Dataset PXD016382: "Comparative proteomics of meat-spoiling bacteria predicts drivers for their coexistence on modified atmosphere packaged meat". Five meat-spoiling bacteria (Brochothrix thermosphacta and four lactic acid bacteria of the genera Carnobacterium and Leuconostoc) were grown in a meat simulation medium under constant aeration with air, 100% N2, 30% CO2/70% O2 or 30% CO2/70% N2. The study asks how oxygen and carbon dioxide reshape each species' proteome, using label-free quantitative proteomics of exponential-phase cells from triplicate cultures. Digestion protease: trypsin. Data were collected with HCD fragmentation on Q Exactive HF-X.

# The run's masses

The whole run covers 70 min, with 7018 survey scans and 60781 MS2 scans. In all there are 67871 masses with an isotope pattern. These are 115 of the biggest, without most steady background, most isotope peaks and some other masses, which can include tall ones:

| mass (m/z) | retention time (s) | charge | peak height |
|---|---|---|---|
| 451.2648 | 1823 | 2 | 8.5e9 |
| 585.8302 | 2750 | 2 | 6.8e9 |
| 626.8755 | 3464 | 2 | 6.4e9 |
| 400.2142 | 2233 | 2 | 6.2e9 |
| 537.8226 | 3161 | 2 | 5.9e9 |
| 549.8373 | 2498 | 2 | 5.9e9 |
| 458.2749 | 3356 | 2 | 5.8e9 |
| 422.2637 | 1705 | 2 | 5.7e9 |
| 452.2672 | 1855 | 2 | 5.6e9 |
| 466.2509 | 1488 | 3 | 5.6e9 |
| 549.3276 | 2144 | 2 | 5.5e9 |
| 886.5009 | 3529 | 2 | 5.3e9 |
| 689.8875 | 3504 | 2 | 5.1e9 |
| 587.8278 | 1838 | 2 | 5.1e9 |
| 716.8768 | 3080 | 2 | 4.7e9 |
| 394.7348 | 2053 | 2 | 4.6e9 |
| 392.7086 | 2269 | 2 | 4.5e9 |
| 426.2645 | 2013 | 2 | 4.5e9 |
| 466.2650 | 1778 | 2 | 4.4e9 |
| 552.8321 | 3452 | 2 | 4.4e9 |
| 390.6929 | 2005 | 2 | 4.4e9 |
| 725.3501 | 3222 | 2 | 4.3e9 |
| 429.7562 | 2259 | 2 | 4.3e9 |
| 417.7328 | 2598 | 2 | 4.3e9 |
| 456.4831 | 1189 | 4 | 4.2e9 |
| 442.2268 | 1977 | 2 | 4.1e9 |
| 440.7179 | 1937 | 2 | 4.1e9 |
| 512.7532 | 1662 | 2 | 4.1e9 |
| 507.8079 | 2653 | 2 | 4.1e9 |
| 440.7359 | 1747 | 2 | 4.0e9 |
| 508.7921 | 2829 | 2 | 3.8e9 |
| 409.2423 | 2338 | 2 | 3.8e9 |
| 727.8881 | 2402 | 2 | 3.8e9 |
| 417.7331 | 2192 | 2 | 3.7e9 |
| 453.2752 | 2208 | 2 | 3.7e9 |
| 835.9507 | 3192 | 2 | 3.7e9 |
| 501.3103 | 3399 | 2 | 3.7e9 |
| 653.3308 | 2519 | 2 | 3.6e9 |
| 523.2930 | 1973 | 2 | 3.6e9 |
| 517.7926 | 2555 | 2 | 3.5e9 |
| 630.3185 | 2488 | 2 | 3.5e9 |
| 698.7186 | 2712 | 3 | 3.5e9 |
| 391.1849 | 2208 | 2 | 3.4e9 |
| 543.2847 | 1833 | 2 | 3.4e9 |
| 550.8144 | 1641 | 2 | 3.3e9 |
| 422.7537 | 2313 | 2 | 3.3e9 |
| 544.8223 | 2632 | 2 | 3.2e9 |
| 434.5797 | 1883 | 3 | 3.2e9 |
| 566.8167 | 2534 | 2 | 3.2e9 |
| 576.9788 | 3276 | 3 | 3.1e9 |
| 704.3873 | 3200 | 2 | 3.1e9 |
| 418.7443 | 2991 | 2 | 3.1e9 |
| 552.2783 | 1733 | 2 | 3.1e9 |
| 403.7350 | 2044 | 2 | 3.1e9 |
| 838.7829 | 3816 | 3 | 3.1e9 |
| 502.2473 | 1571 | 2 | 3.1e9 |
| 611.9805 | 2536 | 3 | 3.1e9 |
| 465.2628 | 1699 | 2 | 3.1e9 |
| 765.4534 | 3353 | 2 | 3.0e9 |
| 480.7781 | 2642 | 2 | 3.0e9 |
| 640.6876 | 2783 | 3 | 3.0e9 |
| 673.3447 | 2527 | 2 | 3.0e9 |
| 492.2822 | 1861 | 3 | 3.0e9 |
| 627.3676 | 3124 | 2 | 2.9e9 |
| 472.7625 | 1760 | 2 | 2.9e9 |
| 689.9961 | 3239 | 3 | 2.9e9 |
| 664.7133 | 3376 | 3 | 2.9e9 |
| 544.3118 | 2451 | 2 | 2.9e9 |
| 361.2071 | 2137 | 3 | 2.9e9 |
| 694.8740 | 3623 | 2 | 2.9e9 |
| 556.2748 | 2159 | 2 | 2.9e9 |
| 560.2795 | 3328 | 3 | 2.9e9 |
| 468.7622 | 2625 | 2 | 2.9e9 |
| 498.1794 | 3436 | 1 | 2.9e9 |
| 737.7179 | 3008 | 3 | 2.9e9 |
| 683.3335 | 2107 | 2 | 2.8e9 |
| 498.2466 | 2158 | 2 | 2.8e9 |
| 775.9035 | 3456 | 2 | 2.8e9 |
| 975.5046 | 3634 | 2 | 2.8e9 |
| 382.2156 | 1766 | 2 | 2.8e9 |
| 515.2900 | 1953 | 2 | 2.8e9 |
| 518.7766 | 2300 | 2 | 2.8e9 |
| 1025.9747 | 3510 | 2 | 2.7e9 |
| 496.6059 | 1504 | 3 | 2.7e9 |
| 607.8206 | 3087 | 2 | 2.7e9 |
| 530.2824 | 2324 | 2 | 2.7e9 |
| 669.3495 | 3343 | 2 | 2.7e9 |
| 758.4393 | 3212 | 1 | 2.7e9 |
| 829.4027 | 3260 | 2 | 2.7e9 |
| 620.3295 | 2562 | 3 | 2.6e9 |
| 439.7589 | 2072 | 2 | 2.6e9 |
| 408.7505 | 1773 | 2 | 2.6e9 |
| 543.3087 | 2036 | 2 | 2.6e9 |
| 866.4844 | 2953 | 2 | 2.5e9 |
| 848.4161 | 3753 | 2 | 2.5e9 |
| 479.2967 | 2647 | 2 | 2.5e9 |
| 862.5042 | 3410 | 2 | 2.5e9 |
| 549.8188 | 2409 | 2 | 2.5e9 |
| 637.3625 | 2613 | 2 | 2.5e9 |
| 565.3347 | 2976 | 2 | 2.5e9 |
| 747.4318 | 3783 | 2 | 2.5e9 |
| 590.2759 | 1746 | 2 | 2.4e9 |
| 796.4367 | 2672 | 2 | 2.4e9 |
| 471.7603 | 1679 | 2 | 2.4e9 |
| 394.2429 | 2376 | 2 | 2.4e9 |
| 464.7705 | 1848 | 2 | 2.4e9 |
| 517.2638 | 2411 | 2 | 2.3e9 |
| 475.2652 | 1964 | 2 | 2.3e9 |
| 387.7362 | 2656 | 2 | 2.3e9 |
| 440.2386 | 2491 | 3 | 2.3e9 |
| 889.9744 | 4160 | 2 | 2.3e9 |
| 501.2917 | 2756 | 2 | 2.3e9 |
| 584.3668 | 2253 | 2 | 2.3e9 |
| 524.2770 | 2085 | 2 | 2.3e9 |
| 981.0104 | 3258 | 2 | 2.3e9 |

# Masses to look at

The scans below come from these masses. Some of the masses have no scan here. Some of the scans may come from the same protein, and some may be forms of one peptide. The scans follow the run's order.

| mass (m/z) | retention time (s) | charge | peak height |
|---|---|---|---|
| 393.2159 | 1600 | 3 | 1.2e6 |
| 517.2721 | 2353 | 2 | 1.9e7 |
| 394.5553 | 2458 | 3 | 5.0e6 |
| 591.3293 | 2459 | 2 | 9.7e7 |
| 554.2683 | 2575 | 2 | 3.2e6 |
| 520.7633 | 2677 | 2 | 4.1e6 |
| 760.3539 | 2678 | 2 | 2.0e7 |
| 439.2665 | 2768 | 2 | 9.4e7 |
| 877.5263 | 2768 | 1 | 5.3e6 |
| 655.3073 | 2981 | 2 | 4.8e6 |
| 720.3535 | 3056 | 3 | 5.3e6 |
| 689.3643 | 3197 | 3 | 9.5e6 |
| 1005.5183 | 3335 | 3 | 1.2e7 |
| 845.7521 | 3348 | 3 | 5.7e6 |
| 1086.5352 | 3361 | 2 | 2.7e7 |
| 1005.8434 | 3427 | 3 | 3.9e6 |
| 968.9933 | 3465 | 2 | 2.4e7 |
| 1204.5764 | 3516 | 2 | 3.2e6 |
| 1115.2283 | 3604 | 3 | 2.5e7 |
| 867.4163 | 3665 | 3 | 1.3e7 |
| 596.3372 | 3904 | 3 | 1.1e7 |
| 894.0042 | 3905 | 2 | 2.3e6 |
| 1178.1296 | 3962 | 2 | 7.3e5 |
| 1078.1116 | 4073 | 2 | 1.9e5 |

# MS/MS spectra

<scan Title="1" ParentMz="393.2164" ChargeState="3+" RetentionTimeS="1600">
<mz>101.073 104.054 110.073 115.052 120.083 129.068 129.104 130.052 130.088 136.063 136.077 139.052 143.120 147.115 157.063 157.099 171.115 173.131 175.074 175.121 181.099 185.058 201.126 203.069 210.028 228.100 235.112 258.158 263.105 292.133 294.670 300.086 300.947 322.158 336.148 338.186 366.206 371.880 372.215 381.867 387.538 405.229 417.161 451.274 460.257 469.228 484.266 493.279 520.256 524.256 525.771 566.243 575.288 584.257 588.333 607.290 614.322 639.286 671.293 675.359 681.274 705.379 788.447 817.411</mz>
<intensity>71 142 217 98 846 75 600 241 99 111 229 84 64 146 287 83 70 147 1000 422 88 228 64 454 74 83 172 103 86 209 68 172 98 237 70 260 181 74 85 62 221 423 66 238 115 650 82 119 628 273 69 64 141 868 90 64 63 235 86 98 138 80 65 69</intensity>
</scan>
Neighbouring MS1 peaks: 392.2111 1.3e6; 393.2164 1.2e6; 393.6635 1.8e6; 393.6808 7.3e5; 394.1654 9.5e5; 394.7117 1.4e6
Match: KNM[+15.9949]LSHIYR
Est. probability: 99%
What each peak is:
175.121: y1
338.186: y2
451.274: y3
588.333: y4
294.670: y4^2
675.359: y5
788.447: y6
371.880: parent-CH4SO^3
387.538: parent-NH3^3
104.054: imm(M)
110.073: imm(H)
136.077: imm(Y)
372.215: parent-CH4SO^3 13C

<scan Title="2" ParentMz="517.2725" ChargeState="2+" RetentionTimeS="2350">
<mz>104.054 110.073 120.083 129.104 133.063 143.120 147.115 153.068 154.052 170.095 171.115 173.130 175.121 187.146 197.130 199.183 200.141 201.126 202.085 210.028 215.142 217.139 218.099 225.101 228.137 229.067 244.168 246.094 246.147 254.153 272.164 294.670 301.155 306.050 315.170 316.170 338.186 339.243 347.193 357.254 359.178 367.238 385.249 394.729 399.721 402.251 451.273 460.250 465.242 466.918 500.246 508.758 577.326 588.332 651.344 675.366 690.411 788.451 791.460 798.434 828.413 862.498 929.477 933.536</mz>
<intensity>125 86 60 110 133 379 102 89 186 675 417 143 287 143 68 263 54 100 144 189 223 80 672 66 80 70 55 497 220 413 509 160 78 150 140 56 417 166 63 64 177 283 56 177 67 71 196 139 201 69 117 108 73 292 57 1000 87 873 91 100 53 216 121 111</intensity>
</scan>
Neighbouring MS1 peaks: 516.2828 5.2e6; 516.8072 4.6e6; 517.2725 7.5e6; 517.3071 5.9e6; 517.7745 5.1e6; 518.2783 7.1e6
Relative to scan 1, this peptide measures about 144.10 Da lighter. Shared peaks include scan 1's y1, y2, y3, y4, y4^2, y5 and y6.
Match: NMLSHIYR
Est. probability: 99%
What each peak is:
175.121: y1
338.186: y2
451.273: y3
588.332: y4
294.670: y4^2
675.366: y5
788.451: y6
394.729: y6^2
460.250: y7^2
246.094: b2
359.178: b3
229.067: b2-NH3
218.099: a2
508.758: parent-NH3^2
173.130: internal LS-CO
201.126: internal LS
225.101: internal SH
104.054: imm(M)
110.073: imm(H)
Probable co-eluting peptide: VAATLETTVK [z=2] - y1 147.115, b2 171.115, y5 577.326, y6 690.411, y7 791.460, y8 862.498, y9 933.536

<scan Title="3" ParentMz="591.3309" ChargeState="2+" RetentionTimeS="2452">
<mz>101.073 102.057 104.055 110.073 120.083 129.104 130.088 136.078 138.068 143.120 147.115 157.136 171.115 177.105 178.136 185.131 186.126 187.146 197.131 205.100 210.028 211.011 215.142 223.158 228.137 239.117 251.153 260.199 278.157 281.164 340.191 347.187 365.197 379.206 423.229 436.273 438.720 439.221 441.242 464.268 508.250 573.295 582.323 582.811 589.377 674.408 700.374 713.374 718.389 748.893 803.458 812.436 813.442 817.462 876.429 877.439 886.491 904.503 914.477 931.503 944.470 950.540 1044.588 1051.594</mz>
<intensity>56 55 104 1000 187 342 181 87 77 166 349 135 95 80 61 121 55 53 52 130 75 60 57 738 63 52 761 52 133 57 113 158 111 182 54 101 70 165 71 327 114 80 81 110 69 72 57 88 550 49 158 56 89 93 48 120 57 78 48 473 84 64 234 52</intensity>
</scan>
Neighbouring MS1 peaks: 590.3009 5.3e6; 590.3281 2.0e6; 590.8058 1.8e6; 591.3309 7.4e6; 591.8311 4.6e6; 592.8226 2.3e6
Match: HLNVPIETMK
Est. probability: 99%
What each peak is:
147.115: y1
278.157: y2
379.206: y3
508.250: y4
718.389: y6
817.462: y7
931.503: y8
1044.588: y9
251.153: b2
365.197: b3
464.268: b4
281.164: b5^2
674.408: b6
803.458: b7
904.503: b8
129.104: y1-H2O
130.088: y1-NH3
700.374: y6-H2O
914.477: y8-NH3
347.187: b3-H2O
886.491: b8-H2O
223.158: a2
436.273: a4
582.323: parent-H2O^2
582.811: parent-NH3^2
197.131: internal VP
228.137: internal LN
340.191: internal PIE
441.242: internal PIET
102.057: imm(E)
104.055: imm(M)
110.073: imm(H)

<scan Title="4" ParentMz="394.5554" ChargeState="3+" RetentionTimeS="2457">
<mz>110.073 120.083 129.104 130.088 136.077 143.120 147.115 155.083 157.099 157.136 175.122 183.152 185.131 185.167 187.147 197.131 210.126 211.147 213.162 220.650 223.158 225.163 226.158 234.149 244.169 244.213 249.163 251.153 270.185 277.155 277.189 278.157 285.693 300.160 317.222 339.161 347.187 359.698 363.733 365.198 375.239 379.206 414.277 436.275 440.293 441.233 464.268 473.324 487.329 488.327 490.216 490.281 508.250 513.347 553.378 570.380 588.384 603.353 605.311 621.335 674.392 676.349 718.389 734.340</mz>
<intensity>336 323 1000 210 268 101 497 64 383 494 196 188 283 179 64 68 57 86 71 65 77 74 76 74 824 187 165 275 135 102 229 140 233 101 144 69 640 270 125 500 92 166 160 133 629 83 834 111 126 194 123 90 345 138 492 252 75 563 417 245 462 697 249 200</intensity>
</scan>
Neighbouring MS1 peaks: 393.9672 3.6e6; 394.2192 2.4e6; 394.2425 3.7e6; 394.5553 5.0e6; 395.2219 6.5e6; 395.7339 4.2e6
Same neutral mass as scan 3, in a different charge state and at about the same time. The peaks in common include scan 3's b2, b3, b4, y1, y2, y3, y4 and y6.
Match: HLNVPIETMK
Est. probability: 99%
What each peak is:
147.115: y1
278.157: y2
379.206: y3
508.250: y4
621.335: y5
718.389: y6
359.698: y6^2
251.153: b2
365.198: b3
464.268: b4
129.104: y1-H2O
130.088: y1-NH3
347.187: b3-H2O
223.158: a2
436.275: a4
110.073: imm(H)

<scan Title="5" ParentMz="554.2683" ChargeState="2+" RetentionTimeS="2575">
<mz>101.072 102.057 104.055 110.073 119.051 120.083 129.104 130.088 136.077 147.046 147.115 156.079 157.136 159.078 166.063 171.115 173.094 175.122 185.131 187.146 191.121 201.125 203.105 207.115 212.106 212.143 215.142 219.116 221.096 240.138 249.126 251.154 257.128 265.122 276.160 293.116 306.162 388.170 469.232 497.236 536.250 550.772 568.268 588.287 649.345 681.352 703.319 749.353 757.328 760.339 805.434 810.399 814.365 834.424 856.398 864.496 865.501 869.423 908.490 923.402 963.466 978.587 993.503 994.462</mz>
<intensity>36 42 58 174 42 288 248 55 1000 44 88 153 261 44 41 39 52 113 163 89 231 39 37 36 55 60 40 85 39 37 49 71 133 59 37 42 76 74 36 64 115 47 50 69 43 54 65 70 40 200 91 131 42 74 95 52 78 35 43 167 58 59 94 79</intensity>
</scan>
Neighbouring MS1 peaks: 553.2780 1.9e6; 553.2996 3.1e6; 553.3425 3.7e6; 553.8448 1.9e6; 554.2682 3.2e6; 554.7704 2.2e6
Match: LAYGDSLMTH
Est. probability: 99%
What each peak is:
156.079: y1
257.128: y2
388.170: y3
588.287: y5
703.319: y6
760.339: y7
923.402: y8
185.131: b2
157.136: a2
201.125: internal SL
221.096: internal YG
104.055: imm(M)
110.073: imm(H)
136.077: imm(Y)

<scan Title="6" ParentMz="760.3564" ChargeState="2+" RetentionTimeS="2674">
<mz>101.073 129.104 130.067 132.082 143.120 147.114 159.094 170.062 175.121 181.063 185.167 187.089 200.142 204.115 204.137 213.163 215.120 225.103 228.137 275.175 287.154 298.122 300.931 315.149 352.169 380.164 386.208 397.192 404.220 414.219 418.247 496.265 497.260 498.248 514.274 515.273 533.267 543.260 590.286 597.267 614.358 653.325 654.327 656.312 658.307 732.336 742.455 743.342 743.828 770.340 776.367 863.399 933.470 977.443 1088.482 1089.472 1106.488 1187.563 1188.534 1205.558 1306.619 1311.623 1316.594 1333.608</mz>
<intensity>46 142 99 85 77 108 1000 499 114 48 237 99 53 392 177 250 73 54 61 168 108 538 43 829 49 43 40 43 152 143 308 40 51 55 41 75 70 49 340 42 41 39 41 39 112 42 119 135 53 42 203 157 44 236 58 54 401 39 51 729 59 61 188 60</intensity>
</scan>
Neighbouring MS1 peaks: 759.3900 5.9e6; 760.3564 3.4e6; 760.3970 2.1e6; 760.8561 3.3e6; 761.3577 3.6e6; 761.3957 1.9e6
Match: WQVENSWGEEAGK
Est. probability: 99%
What each peak is:
147.114: y1
204.137: y2
275.175: y3
404.220: y4
533.267: y5
590.286: y6
776.367: y7
863.399: y8
977.443: y9
1106.488: y10
1205.558: y11
1333.608: y12
315.149: b2
414.219: b3
543.260: b4
129.104: y1-H2O
386.208: y4-H2O
1088.482: y10-H2O
1188.534: y11-NH3
1316.594: y12-NH3
658.307: y12-H2O^2
298.122: b2-NH3
397.192: b3-NH3
287.154: a2
200.142: internal QV-CO
228.137: internal QV
101.073: imm(Q)
159.094: imm(W)

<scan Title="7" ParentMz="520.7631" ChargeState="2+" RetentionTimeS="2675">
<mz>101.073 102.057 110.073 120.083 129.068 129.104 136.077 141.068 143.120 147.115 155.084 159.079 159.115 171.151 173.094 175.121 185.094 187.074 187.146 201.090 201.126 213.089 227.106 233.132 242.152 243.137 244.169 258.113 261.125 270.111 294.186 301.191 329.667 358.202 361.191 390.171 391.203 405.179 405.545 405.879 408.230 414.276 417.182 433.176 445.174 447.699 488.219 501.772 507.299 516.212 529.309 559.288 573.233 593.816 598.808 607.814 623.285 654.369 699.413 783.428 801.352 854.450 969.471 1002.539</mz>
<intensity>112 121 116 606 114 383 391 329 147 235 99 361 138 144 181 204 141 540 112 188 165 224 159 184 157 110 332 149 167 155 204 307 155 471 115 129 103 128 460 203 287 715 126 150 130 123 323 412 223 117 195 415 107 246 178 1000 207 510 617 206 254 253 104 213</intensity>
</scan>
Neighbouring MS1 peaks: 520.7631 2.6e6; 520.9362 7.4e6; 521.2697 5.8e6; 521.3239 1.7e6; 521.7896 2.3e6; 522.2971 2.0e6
Match: ADAEFVNFK
Est. probability: 99%
What each peak is:
147.115: y1
294.186: y2
408.230: y3
507.299: y4
654.369: y5
854.450: y7
969.471: y8
187.074: b2
258.113: b3
129.104: y1-H2O
391.203: y3-NH3
516.212: b5-H2O
159.079: a2
361.191: internal FVN
102.057: imm(E)
120.083: imm(F)

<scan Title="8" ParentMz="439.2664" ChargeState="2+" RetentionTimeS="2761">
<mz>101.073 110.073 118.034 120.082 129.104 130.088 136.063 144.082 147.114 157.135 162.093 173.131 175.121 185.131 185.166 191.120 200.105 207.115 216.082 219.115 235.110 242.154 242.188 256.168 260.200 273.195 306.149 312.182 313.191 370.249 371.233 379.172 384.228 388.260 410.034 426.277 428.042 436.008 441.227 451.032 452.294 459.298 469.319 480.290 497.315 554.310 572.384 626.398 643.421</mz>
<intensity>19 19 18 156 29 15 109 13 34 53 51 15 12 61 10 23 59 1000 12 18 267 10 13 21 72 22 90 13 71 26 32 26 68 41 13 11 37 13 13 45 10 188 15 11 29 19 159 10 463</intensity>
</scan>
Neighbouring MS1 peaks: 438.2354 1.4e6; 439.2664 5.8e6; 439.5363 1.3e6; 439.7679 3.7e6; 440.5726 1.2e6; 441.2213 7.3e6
Match: SFAIAQLK
Est. probability: 99%
What each peak is:
147.114: y1
260.200: y2
388.260: y3
459.298: y4
572.384: y5
643.421: y6
235.110: b2
306.149: b3
129.104: y1-H2O
130.088: y1-NH3
242.188: y2-H2O
370.249: y3-H2O
371.233: y3-NH3
626.398: y6-NH3
207.115: a2
157.135: internal AI-CO
185.131: internal AI
191.120: internal FA-CO
200.105: internal AQ
219.115: internal FA
242.154: internal QL
256.168: internal AIA
313.191: internal IAQ
384.228: internal AIAQ
426.277: internal IAQL
101.073: imm(Q)
120.082: imm(F)

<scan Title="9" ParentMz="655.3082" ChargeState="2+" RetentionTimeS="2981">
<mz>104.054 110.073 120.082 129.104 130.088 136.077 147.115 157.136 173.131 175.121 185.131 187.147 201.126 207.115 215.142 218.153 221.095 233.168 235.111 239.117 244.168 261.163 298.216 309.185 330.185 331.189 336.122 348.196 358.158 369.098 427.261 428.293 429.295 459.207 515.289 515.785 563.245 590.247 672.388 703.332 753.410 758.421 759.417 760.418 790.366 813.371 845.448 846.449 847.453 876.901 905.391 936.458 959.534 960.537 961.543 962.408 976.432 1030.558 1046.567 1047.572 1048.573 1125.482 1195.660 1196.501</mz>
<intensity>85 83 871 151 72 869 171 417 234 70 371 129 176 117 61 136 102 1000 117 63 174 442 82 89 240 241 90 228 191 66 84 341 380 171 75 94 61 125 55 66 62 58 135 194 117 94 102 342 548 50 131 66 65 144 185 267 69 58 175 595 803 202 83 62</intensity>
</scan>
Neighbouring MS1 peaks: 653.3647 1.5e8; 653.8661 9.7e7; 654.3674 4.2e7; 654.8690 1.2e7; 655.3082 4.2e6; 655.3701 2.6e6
Compared with scan 5, the neutral mass is about 202.08 Da heavier. The peaks in common include that scan's b2. Moved by the same mass: that scan's y1 to 358.158 (y3 here), y2 to 459.207 (y4 here), y3 to 590.247 (y5 here), y5 to 790.366 (y7 here), y6 to 905.391 (y8 here).
Match: LAYGDSLMTHAM
Est. probability: 99%
What each peak is:
221.095: y2
358.158: y3
459.207: y4
590.247: y5
703.332: y6
790.366: y7
905.391: y8
962.408: y9
1125.482: y10
563.245: y10^2
1196.501: y11
185.131: b2
348.196: b3
330.185: b3-H2O
157.136: a2
336.122: internal YGD
104.054: imm(M)
110.073: imm(H)
136.077: imm(Y)

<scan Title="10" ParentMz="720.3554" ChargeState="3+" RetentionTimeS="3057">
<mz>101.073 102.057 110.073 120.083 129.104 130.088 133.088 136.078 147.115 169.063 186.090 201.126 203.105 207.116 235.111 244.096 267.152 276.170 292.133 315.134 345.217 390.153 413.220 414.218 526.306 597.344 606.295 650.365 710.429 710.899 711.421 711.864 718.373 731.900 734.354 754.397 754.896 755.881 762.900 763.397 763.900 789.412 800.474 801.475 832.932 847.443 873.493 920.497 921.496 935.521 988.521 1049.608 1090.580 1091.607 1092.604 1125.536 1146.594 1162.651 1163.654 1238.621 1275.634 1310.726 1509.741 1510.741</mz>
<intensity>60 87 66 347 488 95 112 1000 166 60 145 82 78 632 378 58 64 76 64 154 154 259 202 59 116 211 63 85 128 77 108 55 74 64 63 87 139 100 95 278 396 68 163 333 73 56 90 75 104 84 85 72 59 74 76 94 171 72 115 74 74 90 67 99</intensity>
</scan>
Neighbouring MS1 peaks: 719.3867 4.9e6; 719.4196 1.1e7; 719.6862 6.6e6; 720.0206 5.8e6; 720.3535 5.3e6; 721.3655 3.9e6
Match: unassigned

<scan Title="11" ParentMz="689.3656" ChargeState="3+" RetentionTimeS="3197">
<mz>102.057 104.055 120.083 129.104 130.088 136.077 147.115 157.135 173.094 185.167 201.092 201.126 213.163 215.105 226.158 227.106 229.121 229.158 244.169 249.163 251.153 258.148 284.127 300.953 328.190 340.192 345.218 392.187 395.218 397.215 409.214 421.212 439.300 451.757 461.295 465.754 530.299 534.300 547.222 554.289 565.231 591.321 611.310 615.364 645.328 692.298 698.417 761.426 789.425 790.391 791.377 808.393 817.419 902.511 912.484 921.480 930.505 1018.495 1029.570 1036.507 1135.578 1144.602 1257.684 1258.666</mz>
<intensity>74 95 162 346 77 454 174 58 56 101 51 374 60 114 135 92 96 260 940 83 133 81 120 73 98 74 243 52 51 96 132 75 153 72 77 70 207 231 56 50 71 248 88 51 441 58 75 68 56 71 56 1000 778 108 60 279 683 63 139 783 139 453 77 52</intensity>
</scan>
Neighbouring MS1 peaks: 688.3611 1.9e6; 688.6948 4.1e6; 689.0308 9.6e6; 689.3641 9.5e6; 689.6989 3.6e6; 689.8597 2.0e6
Match: KEYLGPELVDIYDNATPK at M+1
Est. probability: 99%
What each peak is:
147.115: y1
244.169: y2
345.218: y3
530.299: y5
645.328: y6
808.393: y7
921.480: y8
1036.507: y9
1135.578: y10
258.148: b2
421.212: b3
534.300: b4
591.321: b5
817.419: b7
409.214: b7^2
930.505: b8
465.754: b8^2
1029.570: b9
1144.602: b10
1257.684: b11
129.104: y1-H2O
130.088: y1-NH3
226.158: y2-H2O
328.190: y3-NH3
1018.495: y9-H2O
789.425: a7
902.511: a8
173.094: internal AT
185.167: internal LV-CO
201.126: internal DI-CO
213.163: internal LV
215.105: internal VD
227.106: internal PE
229.121: internal DI
284.127: internal GPE
340.192: internal PEL
392.187: internal DIY
397.215: internal LGPE
554.289: internal PELVD
102.057: imm(E)
136.077: imm(Y)

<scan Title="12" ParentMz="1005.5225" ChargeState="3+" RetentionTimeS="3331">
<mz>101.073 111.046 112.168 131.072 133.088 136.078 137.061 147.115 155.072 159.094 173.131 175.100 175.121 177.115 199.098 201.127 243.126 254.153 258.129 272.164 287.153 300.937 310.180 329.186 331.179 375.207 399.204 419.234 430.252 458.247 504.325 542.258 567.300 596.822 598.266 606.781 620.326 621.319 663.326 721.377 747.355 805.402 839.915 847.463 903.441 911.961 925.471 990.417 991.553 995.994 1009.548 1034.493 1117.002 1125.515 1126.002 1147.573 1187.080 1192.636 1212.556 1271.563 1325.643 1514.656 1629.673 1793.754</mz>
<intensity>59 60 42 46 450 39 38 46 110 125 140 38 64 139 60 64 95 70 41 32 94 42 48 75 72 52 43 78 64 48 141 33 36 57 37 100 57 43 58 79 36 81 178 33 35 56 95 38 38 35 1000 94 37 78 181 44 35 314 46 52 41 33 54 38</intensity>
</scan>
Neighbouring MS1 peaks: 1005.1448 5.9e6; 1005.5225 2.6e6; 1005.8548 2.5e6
Match: NGIHNASFNQEIVNANVPTFSIDLNTGK
Est. probability: 90%
What each peak is:
147.115: y1
419.234: y4
847.463: y8
1192.636: y11
596.822: y11^2
542.258: b10^2
1212.556: b11
606.781: b11^2
1325.643: b12
663.326: b12^2
805.402: b15^2
911.961: b17^2
598.266: b11-NH3^2
903.441: b17-NH3^2
101.073: imm(Q)

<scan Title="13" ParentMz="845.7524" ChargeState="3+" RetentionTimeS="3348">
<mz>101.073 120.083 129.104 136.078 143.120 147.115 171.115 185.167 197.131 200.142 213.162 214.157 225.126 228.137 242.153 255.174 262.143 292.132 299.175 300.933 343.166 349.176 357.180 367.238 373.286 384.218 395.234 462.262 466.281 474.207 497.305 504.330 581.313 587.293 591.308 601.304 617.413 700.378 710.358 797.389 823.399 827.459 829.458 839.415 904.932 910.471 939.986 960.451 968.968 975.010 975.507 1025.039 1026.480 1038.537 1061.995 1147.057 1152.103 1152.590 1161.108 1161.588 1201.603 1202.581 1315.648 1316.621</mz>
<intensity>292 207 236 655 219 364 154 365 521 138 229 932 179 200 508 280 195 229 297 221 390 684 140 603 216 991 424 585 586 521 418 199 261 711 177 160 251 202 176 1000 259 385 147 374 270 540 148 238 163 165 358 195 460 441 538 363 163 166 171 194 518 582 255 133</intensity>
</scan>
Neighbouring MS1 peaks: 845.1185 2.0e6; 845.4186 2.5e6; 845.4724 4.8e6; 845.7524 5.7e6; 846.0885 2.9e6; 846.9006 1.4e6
Match: QLGLADQYSDEIYQISEDYRK at M+1
Est. probability: 99%
What each peak is:
147.115: y1
466.281: y3
581.313: y4
710.358: y5
797.389: y6
910.471: y7
1038.537: y8
1201.603: y9
601.304: y9^2
823.399: y13^2
904.932: y14^2
968.968: y15^2
1026.480: y16^2
1061.995: y17^2
1147.057: y19^2
242.153: b2
299.175: b3
129.104: y1-H2O
960.451: y15-NH3^2
225.126: b2-NH3
395.234: b4-NH3
1316.621: b12-NH3
101.073: a1
214.157: a2
839.415: parent-H2O^3
143.120: internal LG-CO
171.115: internal LG
292.132: internal QY
357.180: internal GLAD
136.078: imm(Y)

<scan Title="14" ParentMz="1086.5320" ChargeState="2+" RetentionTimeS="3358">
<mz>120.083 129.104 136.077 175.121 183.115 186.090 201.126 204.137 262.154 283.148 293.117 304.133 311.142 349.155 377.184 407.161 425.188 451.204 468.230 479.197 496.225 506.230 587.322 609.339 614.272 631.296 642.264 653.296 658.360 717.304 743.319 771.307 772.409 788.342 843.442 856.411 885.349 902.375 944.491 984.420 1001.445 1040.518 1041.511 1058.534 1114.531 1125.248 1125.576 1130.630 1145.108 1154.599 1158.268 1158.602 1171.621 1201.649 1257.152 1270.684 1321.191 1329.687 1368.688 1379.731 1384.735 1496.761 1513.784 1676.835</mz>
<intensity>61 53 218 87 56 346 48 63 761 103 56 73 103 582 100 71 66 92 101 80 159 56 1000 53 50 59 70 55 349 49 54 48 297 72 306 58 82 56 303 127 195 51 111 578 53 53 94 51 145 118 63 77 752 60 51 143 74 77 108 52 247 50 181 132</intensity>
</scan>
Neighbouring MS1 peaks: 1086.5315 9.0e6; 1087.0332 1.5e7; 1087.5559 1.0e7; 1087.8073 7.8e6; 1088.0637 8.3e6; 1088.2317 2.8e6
Match: ANYFYENVLNTANAPLDSR
Est. probability: 99%
What each peak is:
175.121: y1
262.154: y2
377.184: y3
587.322: y5
658.360: y6
772.409: y7
843.442: y8
944.491: y9
1058.534: y10
1171.621: y11
1270.684: y12
1384.735: y13
1513.784: y14
1676.835: y15
186.090: b2
349.155: b3
496.225: b4
788.342: b6
902.375: b7
1001.445: b8
1114.531: b9
1040.518: y10-H2O
1041.511: y10-NH3
1154.599: y11-NH3
1496.761: y14-NH3
479.197: b4-NH3
642.264: b5-NH3
771.307: b6-NH3
885.349: b7-NH3
984.420: b8-NH3
468.230: a4
283.148: internal YF-CO
293.117: internal YE
311.142: internal YF
407.161: internal YEN
425.188: internal NYF
506.230: internal YENV
120.083: imm(F)
136.077: imm(Y)

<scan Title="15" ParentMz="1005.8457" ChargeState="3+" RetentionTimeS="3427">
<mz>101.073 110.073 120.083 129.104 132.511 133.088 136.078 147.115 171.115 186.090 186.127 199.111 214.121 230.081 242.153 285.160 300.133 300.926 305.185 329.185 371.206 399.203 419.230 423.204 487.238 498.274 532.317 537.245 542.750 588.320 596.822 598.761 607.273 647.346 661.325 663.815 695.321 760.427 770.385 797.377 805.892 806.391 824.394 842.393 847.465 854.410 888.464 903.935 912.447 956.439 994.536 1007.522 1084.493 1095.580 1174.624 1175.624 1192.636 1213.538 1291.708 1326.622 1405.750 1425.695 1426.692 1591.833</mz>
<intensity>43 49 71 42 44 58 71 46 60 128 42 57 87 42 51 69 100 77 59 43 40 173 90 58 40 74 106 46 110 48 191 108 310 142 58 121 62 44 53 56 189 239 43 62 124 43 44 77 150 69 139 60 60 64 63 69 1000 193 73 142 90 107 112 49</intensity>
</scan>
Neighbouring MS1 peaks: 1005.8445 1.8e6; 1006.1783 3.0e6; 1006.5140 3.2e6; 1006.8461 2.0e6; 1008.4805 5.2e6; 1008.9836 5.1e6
Against scan 12, the neutral mass is about 0.97 Da heavier. The peaks in common include scan 12's y1, y4, y8, y11 and y11^2. Shifted by that mass, divided by the ion's charge: scan 12's b10^2 to 542.750, b11 to 1213.538, b11^2 to 607.273, b12 to 1326.622, b12^2 to 663.815.
Match: N[+0.9840]GIHNASFNQEIVNANVPTFSIDLNTGK
Est. probability: 95%
What each peak is:
147.115: y1
305.185: y3
419.230: y4
532.317: y5
647.346: y6
760.427: y7
847.465: y8
994.536: y9
1095.580: y10
1192.636: y11
596.822: y11^2
1291.708: y12
1405.750: y13
423.204: b4
537.245: b5
695.321: b7
842.393: b8
956.439: b9
1084.493: b10
542.750: b10^2
1213.538: b11
607.273: b11^2
1326.622: b12
663.815: b12^2
1425.695: b13
805.892: b15^2
912.447: b17^2
129.104: y1-H2O
186.127: y2-H2O
1174.624: y11-H2O
598.761: b11-NH3^2
797.377: b15-NH3^2
854.410: b16-NH3^2
903.935: b17-NH3^2
1426.692: b27-NH3^2
171.115: internal GI
186.090: internal NA
199.111: internal PT
214.121: internal VN
285.160: internal VNA
300.133: internal NAN
329.185: internal LNT
399.203: internal VNAN
661.325: internal PTFSID
101.073: imm(Q)
110.073: imm(H)
120.083: imm(F)
806.391: b15^2 13C
1175.624: y11-H2O 13C

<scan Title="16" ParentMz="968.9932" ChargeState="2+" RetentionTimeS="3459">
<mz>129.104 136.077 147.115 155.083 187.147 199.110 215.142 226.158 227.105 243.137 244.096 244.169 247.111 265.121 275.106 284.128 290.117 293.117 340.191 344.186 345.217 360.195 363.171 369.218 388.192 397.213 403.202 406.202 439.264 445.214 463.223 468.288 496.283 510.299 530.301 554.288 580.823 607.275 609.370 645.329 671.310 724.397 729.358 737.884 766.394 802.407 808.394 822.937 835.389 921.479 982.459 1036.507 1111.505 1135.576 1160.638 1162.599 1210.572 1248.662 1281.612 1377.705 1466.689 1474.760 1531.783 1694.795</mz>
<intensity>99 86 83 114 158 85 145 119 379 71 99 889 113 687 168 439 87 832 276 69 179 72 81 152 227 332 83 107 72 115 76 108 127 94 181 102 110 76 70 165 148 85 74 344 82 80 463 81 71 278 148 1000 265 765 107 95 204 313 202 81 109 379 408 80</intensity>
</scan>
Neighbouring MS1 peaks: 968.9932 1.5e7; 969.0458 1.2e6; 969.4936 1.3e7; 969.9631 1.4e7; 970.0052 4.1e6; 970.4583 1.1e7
Match: EYLGPELVDIYDNATPK
Est. probability: 99%
What each peak is:
147.115: y1
244.169: y2
345.217: y3
530.301: y5
645.329: y6
808.394: y7
921.479: y8
1036.507: y9
1135.576: y10
1248.662: y11
1377.705: y12
1474.760: y13
737.884: y13^2
1531.783: y14
766.394: y14^2
822.937: y15^2
293.117: b2
406.202: b3
463.223: b4
802.407: b7
129.104: y1-H2O
226.158: y2-H2O
275.106: b2-H2O
388.192: b3-H2O
445.214: b4-H2O
671.310: b6-H2O
265.121: a2
155.083: internal GP
199.110: internal TP
227.105: internal PE
243.137: internal EL
284.128: internal GPE
340.191: internal PEL
397.213: internal LGPE
439.264: internal PELV
554.288: internal PELVD
136.077: imm(Y)
Probable co-eluting peptide: TLEEGQAVEFEVETSDR [z=2] - b2 215.142, b3 344.186, y5 607.275, y7 835.389, y8 982.459, y9 1111.505, y10 1210.572, y11 1281.612, y13 1466.689

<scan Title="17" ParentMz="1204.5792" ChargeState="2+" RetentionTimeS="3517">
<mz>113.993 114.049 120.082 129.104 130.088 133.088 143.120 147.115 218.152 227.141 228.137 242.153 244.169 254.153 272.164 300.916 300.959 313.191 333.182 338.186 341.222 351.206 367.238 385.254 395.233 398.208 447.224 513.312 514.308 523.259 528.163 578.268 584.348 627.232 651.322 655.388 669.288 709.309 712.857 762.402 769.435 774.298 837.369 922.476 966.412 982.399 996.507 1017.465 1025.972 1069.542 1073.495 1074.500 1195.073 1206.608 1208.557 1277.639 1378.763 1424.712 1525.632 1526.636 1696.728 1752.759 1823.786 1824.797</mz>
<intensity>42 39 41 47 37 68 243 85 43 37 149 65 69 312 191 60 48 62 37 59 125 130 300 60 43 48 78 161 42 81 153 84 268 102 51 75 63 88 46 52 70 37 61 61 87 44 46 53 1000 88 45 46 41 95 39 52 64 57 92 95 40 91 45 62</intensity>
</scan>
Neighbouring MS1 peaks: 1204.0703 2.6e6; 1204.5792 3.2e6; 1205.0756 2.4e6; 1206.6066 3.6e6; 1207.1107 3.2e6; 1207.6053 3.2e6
Match: QLGLADQYSDEIYQISEDYR at M+2
Est. probability: 30%
Other candidates: LLDRNMMIESMHFPSDMAAAK (10%)
What each peak is under the best match:
338.186: y2
669.288: y5
1073.495: y8
242.153: b2
395.233: b4-NH3
1074.500: y8 13C

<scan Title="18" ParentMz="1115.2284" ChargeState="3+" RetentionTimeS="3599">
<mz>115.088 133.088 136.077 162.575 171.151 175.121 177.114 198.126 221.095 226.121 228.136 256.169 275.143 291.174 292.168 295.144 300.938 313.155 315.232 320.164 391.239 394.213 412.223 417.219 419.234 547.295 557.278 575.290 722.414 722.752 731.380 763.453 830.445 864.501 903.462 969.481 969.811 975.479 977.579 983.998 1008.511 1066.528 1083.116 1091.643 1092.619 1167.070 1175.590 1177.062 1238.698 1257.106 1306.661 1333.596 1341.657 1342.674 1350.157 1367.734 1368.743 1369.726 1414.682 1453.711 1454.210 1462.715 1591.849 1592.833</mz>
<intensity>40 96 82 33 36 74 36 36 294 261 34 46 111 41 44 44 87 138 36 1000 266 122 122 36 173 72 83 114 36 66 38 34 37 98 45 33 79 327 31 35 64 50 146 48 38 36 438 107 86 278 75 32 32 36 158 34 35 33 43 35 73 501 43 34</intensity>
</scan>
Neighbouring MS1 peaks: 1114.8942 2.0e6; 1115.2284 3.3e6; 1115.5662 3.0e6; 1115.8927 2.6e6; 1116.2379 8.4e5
Match: YGVVPQSVYPESAATSDSHEFNITFNTLLR at M+1
Est. probability: 90%
What each peak is:
175.121: y1
763.453: y6
864.501: y7
977.579: y8
1091.643: y9
1238.698: y10
1367.734: y11
1591.849: y13
1175.590: y21^2
1257.106: y22^2
1306.661: y23^2
1350.157: y24^2
1462.715: y26^2
1008.511: y27^3
221.095: b2
320.164: b3
419.234: b4
731.380: b7
830.445: b8
1167.070: y21-NH3^2
1341.657: y24-NH3^2
1453.711: y26-H2O^2
1454.210: y26-NH3^2
975.479: b9-H2O
292.168: a3
391.239: a4
198.126: internal PQ-CO
226.121: internal PQ
228.136: internal NI
256.169: internal GVV
295.144: internal PQS-H2O
313.155: internal PQS
412.223: internal VPQS
575.290: internal PQSVY
136.077: imm(Y)
1368.743: y11 13C

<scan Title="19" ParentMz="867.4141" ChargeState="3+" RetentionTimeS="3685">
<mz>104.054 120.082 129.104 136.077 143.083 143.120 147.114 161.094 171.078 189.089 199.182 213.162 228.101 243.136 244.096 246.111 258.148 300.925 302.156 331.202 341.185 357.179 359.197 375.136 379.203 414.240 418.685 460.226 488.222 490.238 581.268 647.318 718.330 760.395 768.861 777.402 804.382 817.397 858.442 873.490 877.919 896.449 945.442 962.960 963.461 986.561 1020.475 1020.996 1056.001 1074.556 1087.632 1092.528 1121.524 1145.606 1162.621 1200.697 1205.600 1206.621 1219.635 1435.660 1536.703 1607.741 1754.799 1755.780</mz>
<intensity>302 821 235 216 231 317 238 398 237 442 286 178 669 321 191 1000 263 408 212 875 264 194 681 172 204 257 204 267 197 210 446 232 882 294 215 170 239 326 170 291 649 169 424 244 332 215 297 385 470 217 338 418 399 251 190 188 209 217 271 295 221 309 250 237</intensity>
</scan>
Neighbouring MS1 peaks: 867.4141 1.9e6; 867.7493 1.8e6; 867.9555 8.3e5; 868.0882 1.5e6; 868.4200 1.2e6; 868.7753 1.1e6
Match: TSGLMADGIFATDDLFQVHSDMTK
Est. probability: 99%
What each peak is:
147.114: y1
379.203: y3
581.268: y5
718.330: y6
817.397: y7
945.442: y8
1092.528: y9
1205.600: y10
1435.660: y12
1536.703: y13
768.861: y13^2
1607.741: y14
804.382: y14^2
1754.799: y15
877.919: y15^2
962.960: y17^2
1020.475: y18^2
1056.001: y19^2
1121.524: y20^2
189.089: b2
246.111: b3
359.197: b4
490.238: b5
129.104: y1-H2O
171.078: b2-H2O
228.101: b3-H2O
341.185: b4-H2O
161.094: a2
331.202: a4
244.096: internal ADG
258.148: internal SGL
302.156: internal GLM
357.179: internal ADGI
375.136: internal MADG
104.054: imm(M)
120.082: imm(F)
963.461: y17^2 13C

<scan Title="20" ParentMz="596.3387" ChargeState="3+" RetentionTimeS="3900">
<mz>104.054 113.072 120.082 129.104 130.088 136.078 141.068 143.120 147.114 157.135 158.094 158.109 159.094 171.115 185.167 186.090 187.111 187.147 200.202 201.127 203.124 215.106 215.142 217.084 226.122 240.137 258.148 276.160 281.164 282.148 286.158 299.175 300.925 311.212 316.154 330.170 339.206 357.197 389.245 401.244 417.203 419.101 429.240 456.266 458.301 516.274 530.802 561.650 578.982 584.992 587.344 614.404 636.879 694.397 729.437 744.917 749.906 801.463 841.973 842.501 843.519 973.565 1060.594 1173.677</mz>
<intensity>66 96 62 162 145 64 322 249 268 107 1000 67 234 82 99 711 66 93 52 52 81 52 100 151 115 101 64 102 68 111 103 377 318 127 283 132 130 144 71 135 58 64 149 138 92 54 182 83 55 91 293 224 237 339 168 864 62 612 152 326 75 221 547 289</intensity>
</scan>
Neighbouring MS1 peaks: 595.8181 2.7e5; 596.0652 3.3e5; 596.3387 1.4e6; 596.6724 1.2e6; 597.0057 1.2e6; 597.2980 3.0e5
Match: NALTDVLSMIDRPTIK
Est. probability: 99%
What each peak is:
147.114: y1
458.301: y4
614.404: y5
729.437: y6
973.565: y8
1060.594: y9
530.802: y9^2
1173.677: y10
587.344: y10^2
636.879: y11^2
694.397: y12^2
744.917: y13^2
801.463: y14^2
186.090: b2
299.175: b3
129.104: y1-H2O
130.088: y1-NH3
281.164: b3-H2O
282.148: b3-NH3
158.094: a2
187.111: internal DV-CO
187.147: internal LT-CO
201.127: internal LS
215.106: internal DV
215.142: internal LT
217.084: internal TD
316.154: internal TDV
330.170: internal LTD
429.240: internal LTDV
104.054: imm(M)

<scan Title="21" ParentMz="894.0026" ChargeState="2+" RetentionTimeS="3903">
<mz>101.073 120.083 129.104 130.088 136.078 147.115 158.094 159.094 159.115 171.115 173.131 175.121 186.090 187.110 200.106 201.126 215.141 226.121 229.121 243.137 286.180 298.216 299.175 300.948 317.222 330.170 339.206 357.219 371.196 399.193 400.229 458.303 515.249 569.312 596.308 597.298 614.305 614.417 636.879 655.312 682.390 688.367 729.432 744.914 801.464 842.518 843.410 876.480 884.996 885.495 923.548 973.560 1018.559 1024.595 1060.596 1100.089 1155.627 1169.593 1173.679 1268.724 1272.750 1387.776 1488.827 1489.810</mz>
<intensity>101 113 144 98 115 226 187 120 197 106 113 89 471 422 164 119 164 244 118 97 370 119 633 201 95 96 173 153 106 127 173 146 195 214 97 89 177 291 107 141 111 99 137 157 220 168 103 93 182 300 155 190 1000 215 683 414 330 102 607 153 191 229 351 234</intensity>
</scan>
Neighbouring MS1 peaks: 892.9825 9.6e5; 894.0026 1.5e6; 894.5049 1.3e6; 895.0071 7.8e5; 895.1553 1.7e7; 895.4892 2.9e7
The same neutral mass as scan 20, in a different charge state and at about the same time. Shared peaks include that scan's y4, y6, y8, y9, y10, y11^2, y13^2 and y14^2.
Match: NALTDVLSMIDRPTIK
Est. probability: 99%
What each peak is:
147.115: y1
458.303: y4
729.432: y6
842.518: y7
973.560: y8
1060.596: y9
1173.679: y10
1272.750: y11
636.879: y11^2
1387.776: y12
1488.827: y13
744.914: y13^2
801.464: y14^2
186.090: b2
299.175: b3
515.249: b5
129.104: y1-H2O
130.088: y1-NH3
596.308: b6-H2O
597.298: b6-NH3
158.094: a2
884.996: parent-H2O^2
885.495: parent-NH3^2
173.131: internal LS-CO
201.126: internal LS
215.141: internal LT
229.121: internal ID
286.180: internal ALT
330.170: internal LTD

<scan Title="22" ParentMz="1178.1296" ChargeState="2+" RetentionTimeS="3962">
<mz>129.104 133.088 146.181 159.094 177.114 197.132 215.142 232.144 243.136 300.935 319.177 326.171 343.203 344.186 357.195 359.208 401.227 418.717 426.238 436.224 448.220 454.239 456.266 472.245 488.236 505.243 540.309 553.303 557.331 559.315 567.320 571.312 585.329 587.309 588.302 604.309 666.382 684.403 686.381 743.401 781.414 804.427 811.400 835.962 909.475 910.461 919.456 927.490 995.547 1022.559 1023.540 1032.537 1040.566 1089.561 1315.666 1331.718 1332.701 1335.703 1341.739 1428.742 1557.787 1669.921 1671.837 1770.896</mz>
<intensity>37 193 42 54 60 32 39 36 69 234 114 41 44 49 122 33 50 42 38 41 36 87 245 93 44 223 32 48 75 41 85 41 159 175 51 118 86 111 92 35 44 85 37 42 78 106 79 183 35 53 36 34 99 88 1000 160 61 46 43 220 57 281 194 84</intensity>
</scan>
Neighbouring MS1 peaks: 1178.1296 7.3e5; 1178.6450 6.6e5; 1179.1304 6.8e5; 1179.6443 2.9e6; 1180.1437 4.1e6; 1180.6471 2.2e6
Match: AGLTELVNELPEGLDSIVGESGR
Est. probability: 90%
What each peak is:
232.144: y2
319.177: y3
448.220: y4
505.243: y5
604.309: y6
804.427: y8
919.456: y9
1032.537: y10
1089.561: y11
1315.666: y13
1428.742: y14
1557.787: y15
1671.837: y16
1770.896: y17
343.203: b4
472.245: b5
585.329: b6
684.403: b7
927.490: b9
1040.566: b10
454.239: b5-H2O
567.320: b6-H2O
666.382: b7-H2O
781.414: b8-NH3
909.475: b9-H2O
910.461: b9-NH3
1022.559: b10-H2O
1023.540: b10-NH3
557.331: a6
197.132: internal LT-H2O
215.142: internal LT
243.136: internal EL
326.171: internal LTE-H2O
344.186: internal LTE

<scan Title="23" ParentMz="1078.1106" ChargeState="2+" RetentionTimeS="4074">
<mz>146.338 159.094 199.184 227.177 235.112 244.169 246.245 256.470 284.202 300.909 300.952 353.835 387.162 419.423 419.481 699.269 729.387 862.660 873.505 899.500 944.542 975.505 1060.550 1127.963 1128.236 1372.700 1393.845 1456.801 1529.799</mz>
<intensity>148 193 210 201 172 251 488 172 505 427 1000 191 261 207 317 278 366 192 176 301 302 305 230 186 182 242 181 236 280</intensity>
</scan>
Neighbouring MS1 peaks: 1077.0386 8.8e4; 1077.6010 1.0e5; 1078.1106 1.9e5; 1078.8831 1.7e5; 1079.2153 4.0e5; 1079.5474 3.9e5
Match: no reliable match

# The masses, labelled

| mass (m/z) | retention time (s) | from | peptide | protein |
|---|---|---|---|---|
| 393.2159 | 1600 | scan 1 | KNM[+15.9949]LSHIYR | Aminopeptidase (A0AB35G1J1) |
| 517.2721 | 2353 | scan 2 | NMLSHIYR | Aminopeptidase (A0AB35G1J1) |
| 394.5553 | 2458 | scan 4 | HLNVPIETMK | Aminopeptidase (A0AB35G1J1) |
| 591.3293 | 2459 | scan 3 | HLNVPIETMK | Aminopeptidase (A0AB35G1J1) |
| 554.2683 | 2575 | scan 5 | LAYGDSLMTH | Aminopeptidase (A0AB35G1J1) |
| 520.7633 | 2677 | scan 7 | ADAEFVNFK | cydD |
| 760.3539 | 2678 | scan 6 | WQVENSWGEEAGK | Aminopeptidase (A0AB35G1J1) |
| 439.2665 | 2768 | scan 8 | SFAIAQLK | Aminopeptidase (A0AB35G1J1) |
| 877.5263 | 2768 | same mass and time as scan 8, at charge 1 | SFAIAQLK | Aminopeptidase (A0AB35G1J1) |
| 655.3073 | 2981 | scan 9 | LAYGDSLMTHAM | Aminopeptidase (A0AB35G1J1) |
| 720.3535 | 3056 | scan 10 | no label | - |
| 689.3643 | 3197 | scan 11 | KEYLGPELVDIYDNATPK at M+1 | Aminopeptidase (A0AB35G1J1) |
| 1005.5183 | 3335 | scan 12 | NGIHNASFNQEIVNANVPTFSIDLNTGK | Aminopeptidase (A0AB35G1J1) |
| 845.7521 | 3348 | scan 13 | QLGLADQYSDEIYQISEDYRK at M+1 | cydD |
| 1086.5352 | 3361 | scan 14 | ANYFYENVLNTANAPLDSR | Aminopeptidase (A0AB35G1J1) |
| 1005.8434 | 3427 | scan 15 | N[+0.9840]GIHNASFNQEIVNANVPTFSIDLNTGK | Aminopeptidase (A0AB35G1J1) |
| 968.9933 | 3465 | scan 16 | EYLGPELVDIYDNATPK | Aminopeptidase (A0AB35G1J1) |
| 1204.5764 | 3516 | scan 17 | QLGLADQYSDEIYQISEDYR at M+2 (only a guess) | cydD, if the peptide is right |
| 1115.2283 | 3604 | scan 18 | YGVVPQSVYPESAATSDSHEFNITFNTLLR at M+1 | Aminopeptidase (A0AB35G1J1) |
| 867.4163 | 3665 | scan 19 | TSGLMADGIFATDDLFQVHSDMTK | Aminopeptidase (A0AB35G1J1) |
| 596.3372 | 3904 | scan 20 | NALTDVLSMIDRPTIK | cydD |
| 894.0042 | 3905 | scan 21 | NALTDVLSMIDRPTIK | cydD |
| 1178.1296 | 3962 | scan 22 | AGLTELVNELPEGLDSIVGESGR | cydD |
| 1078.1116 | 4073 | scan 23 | no label | - |

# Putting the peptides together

- Scans 1, 2, 3, 4, 5, 6, 8, 9, 11, 12, 14, 15, 16, 18 and 19: 13 peptides of Aminopeptidase (KII88_09080, A0AB35G1J1). These scans cover residues 32-59, 108-126, 152-181, 205-213, 293-310, 328-351, 355-366, 382-394 and 416-433 of its 445 residues.
- Scans 7, 13, 20, 21 and 22: 4 peptides of Thiol reductant ABC exporter subunit CydD (cydD, A0AB35G0I5). These scans cover residues 182-190, 208-228, 302-317 and 445-467 of its 572 residues. Scan 17 may belong here too.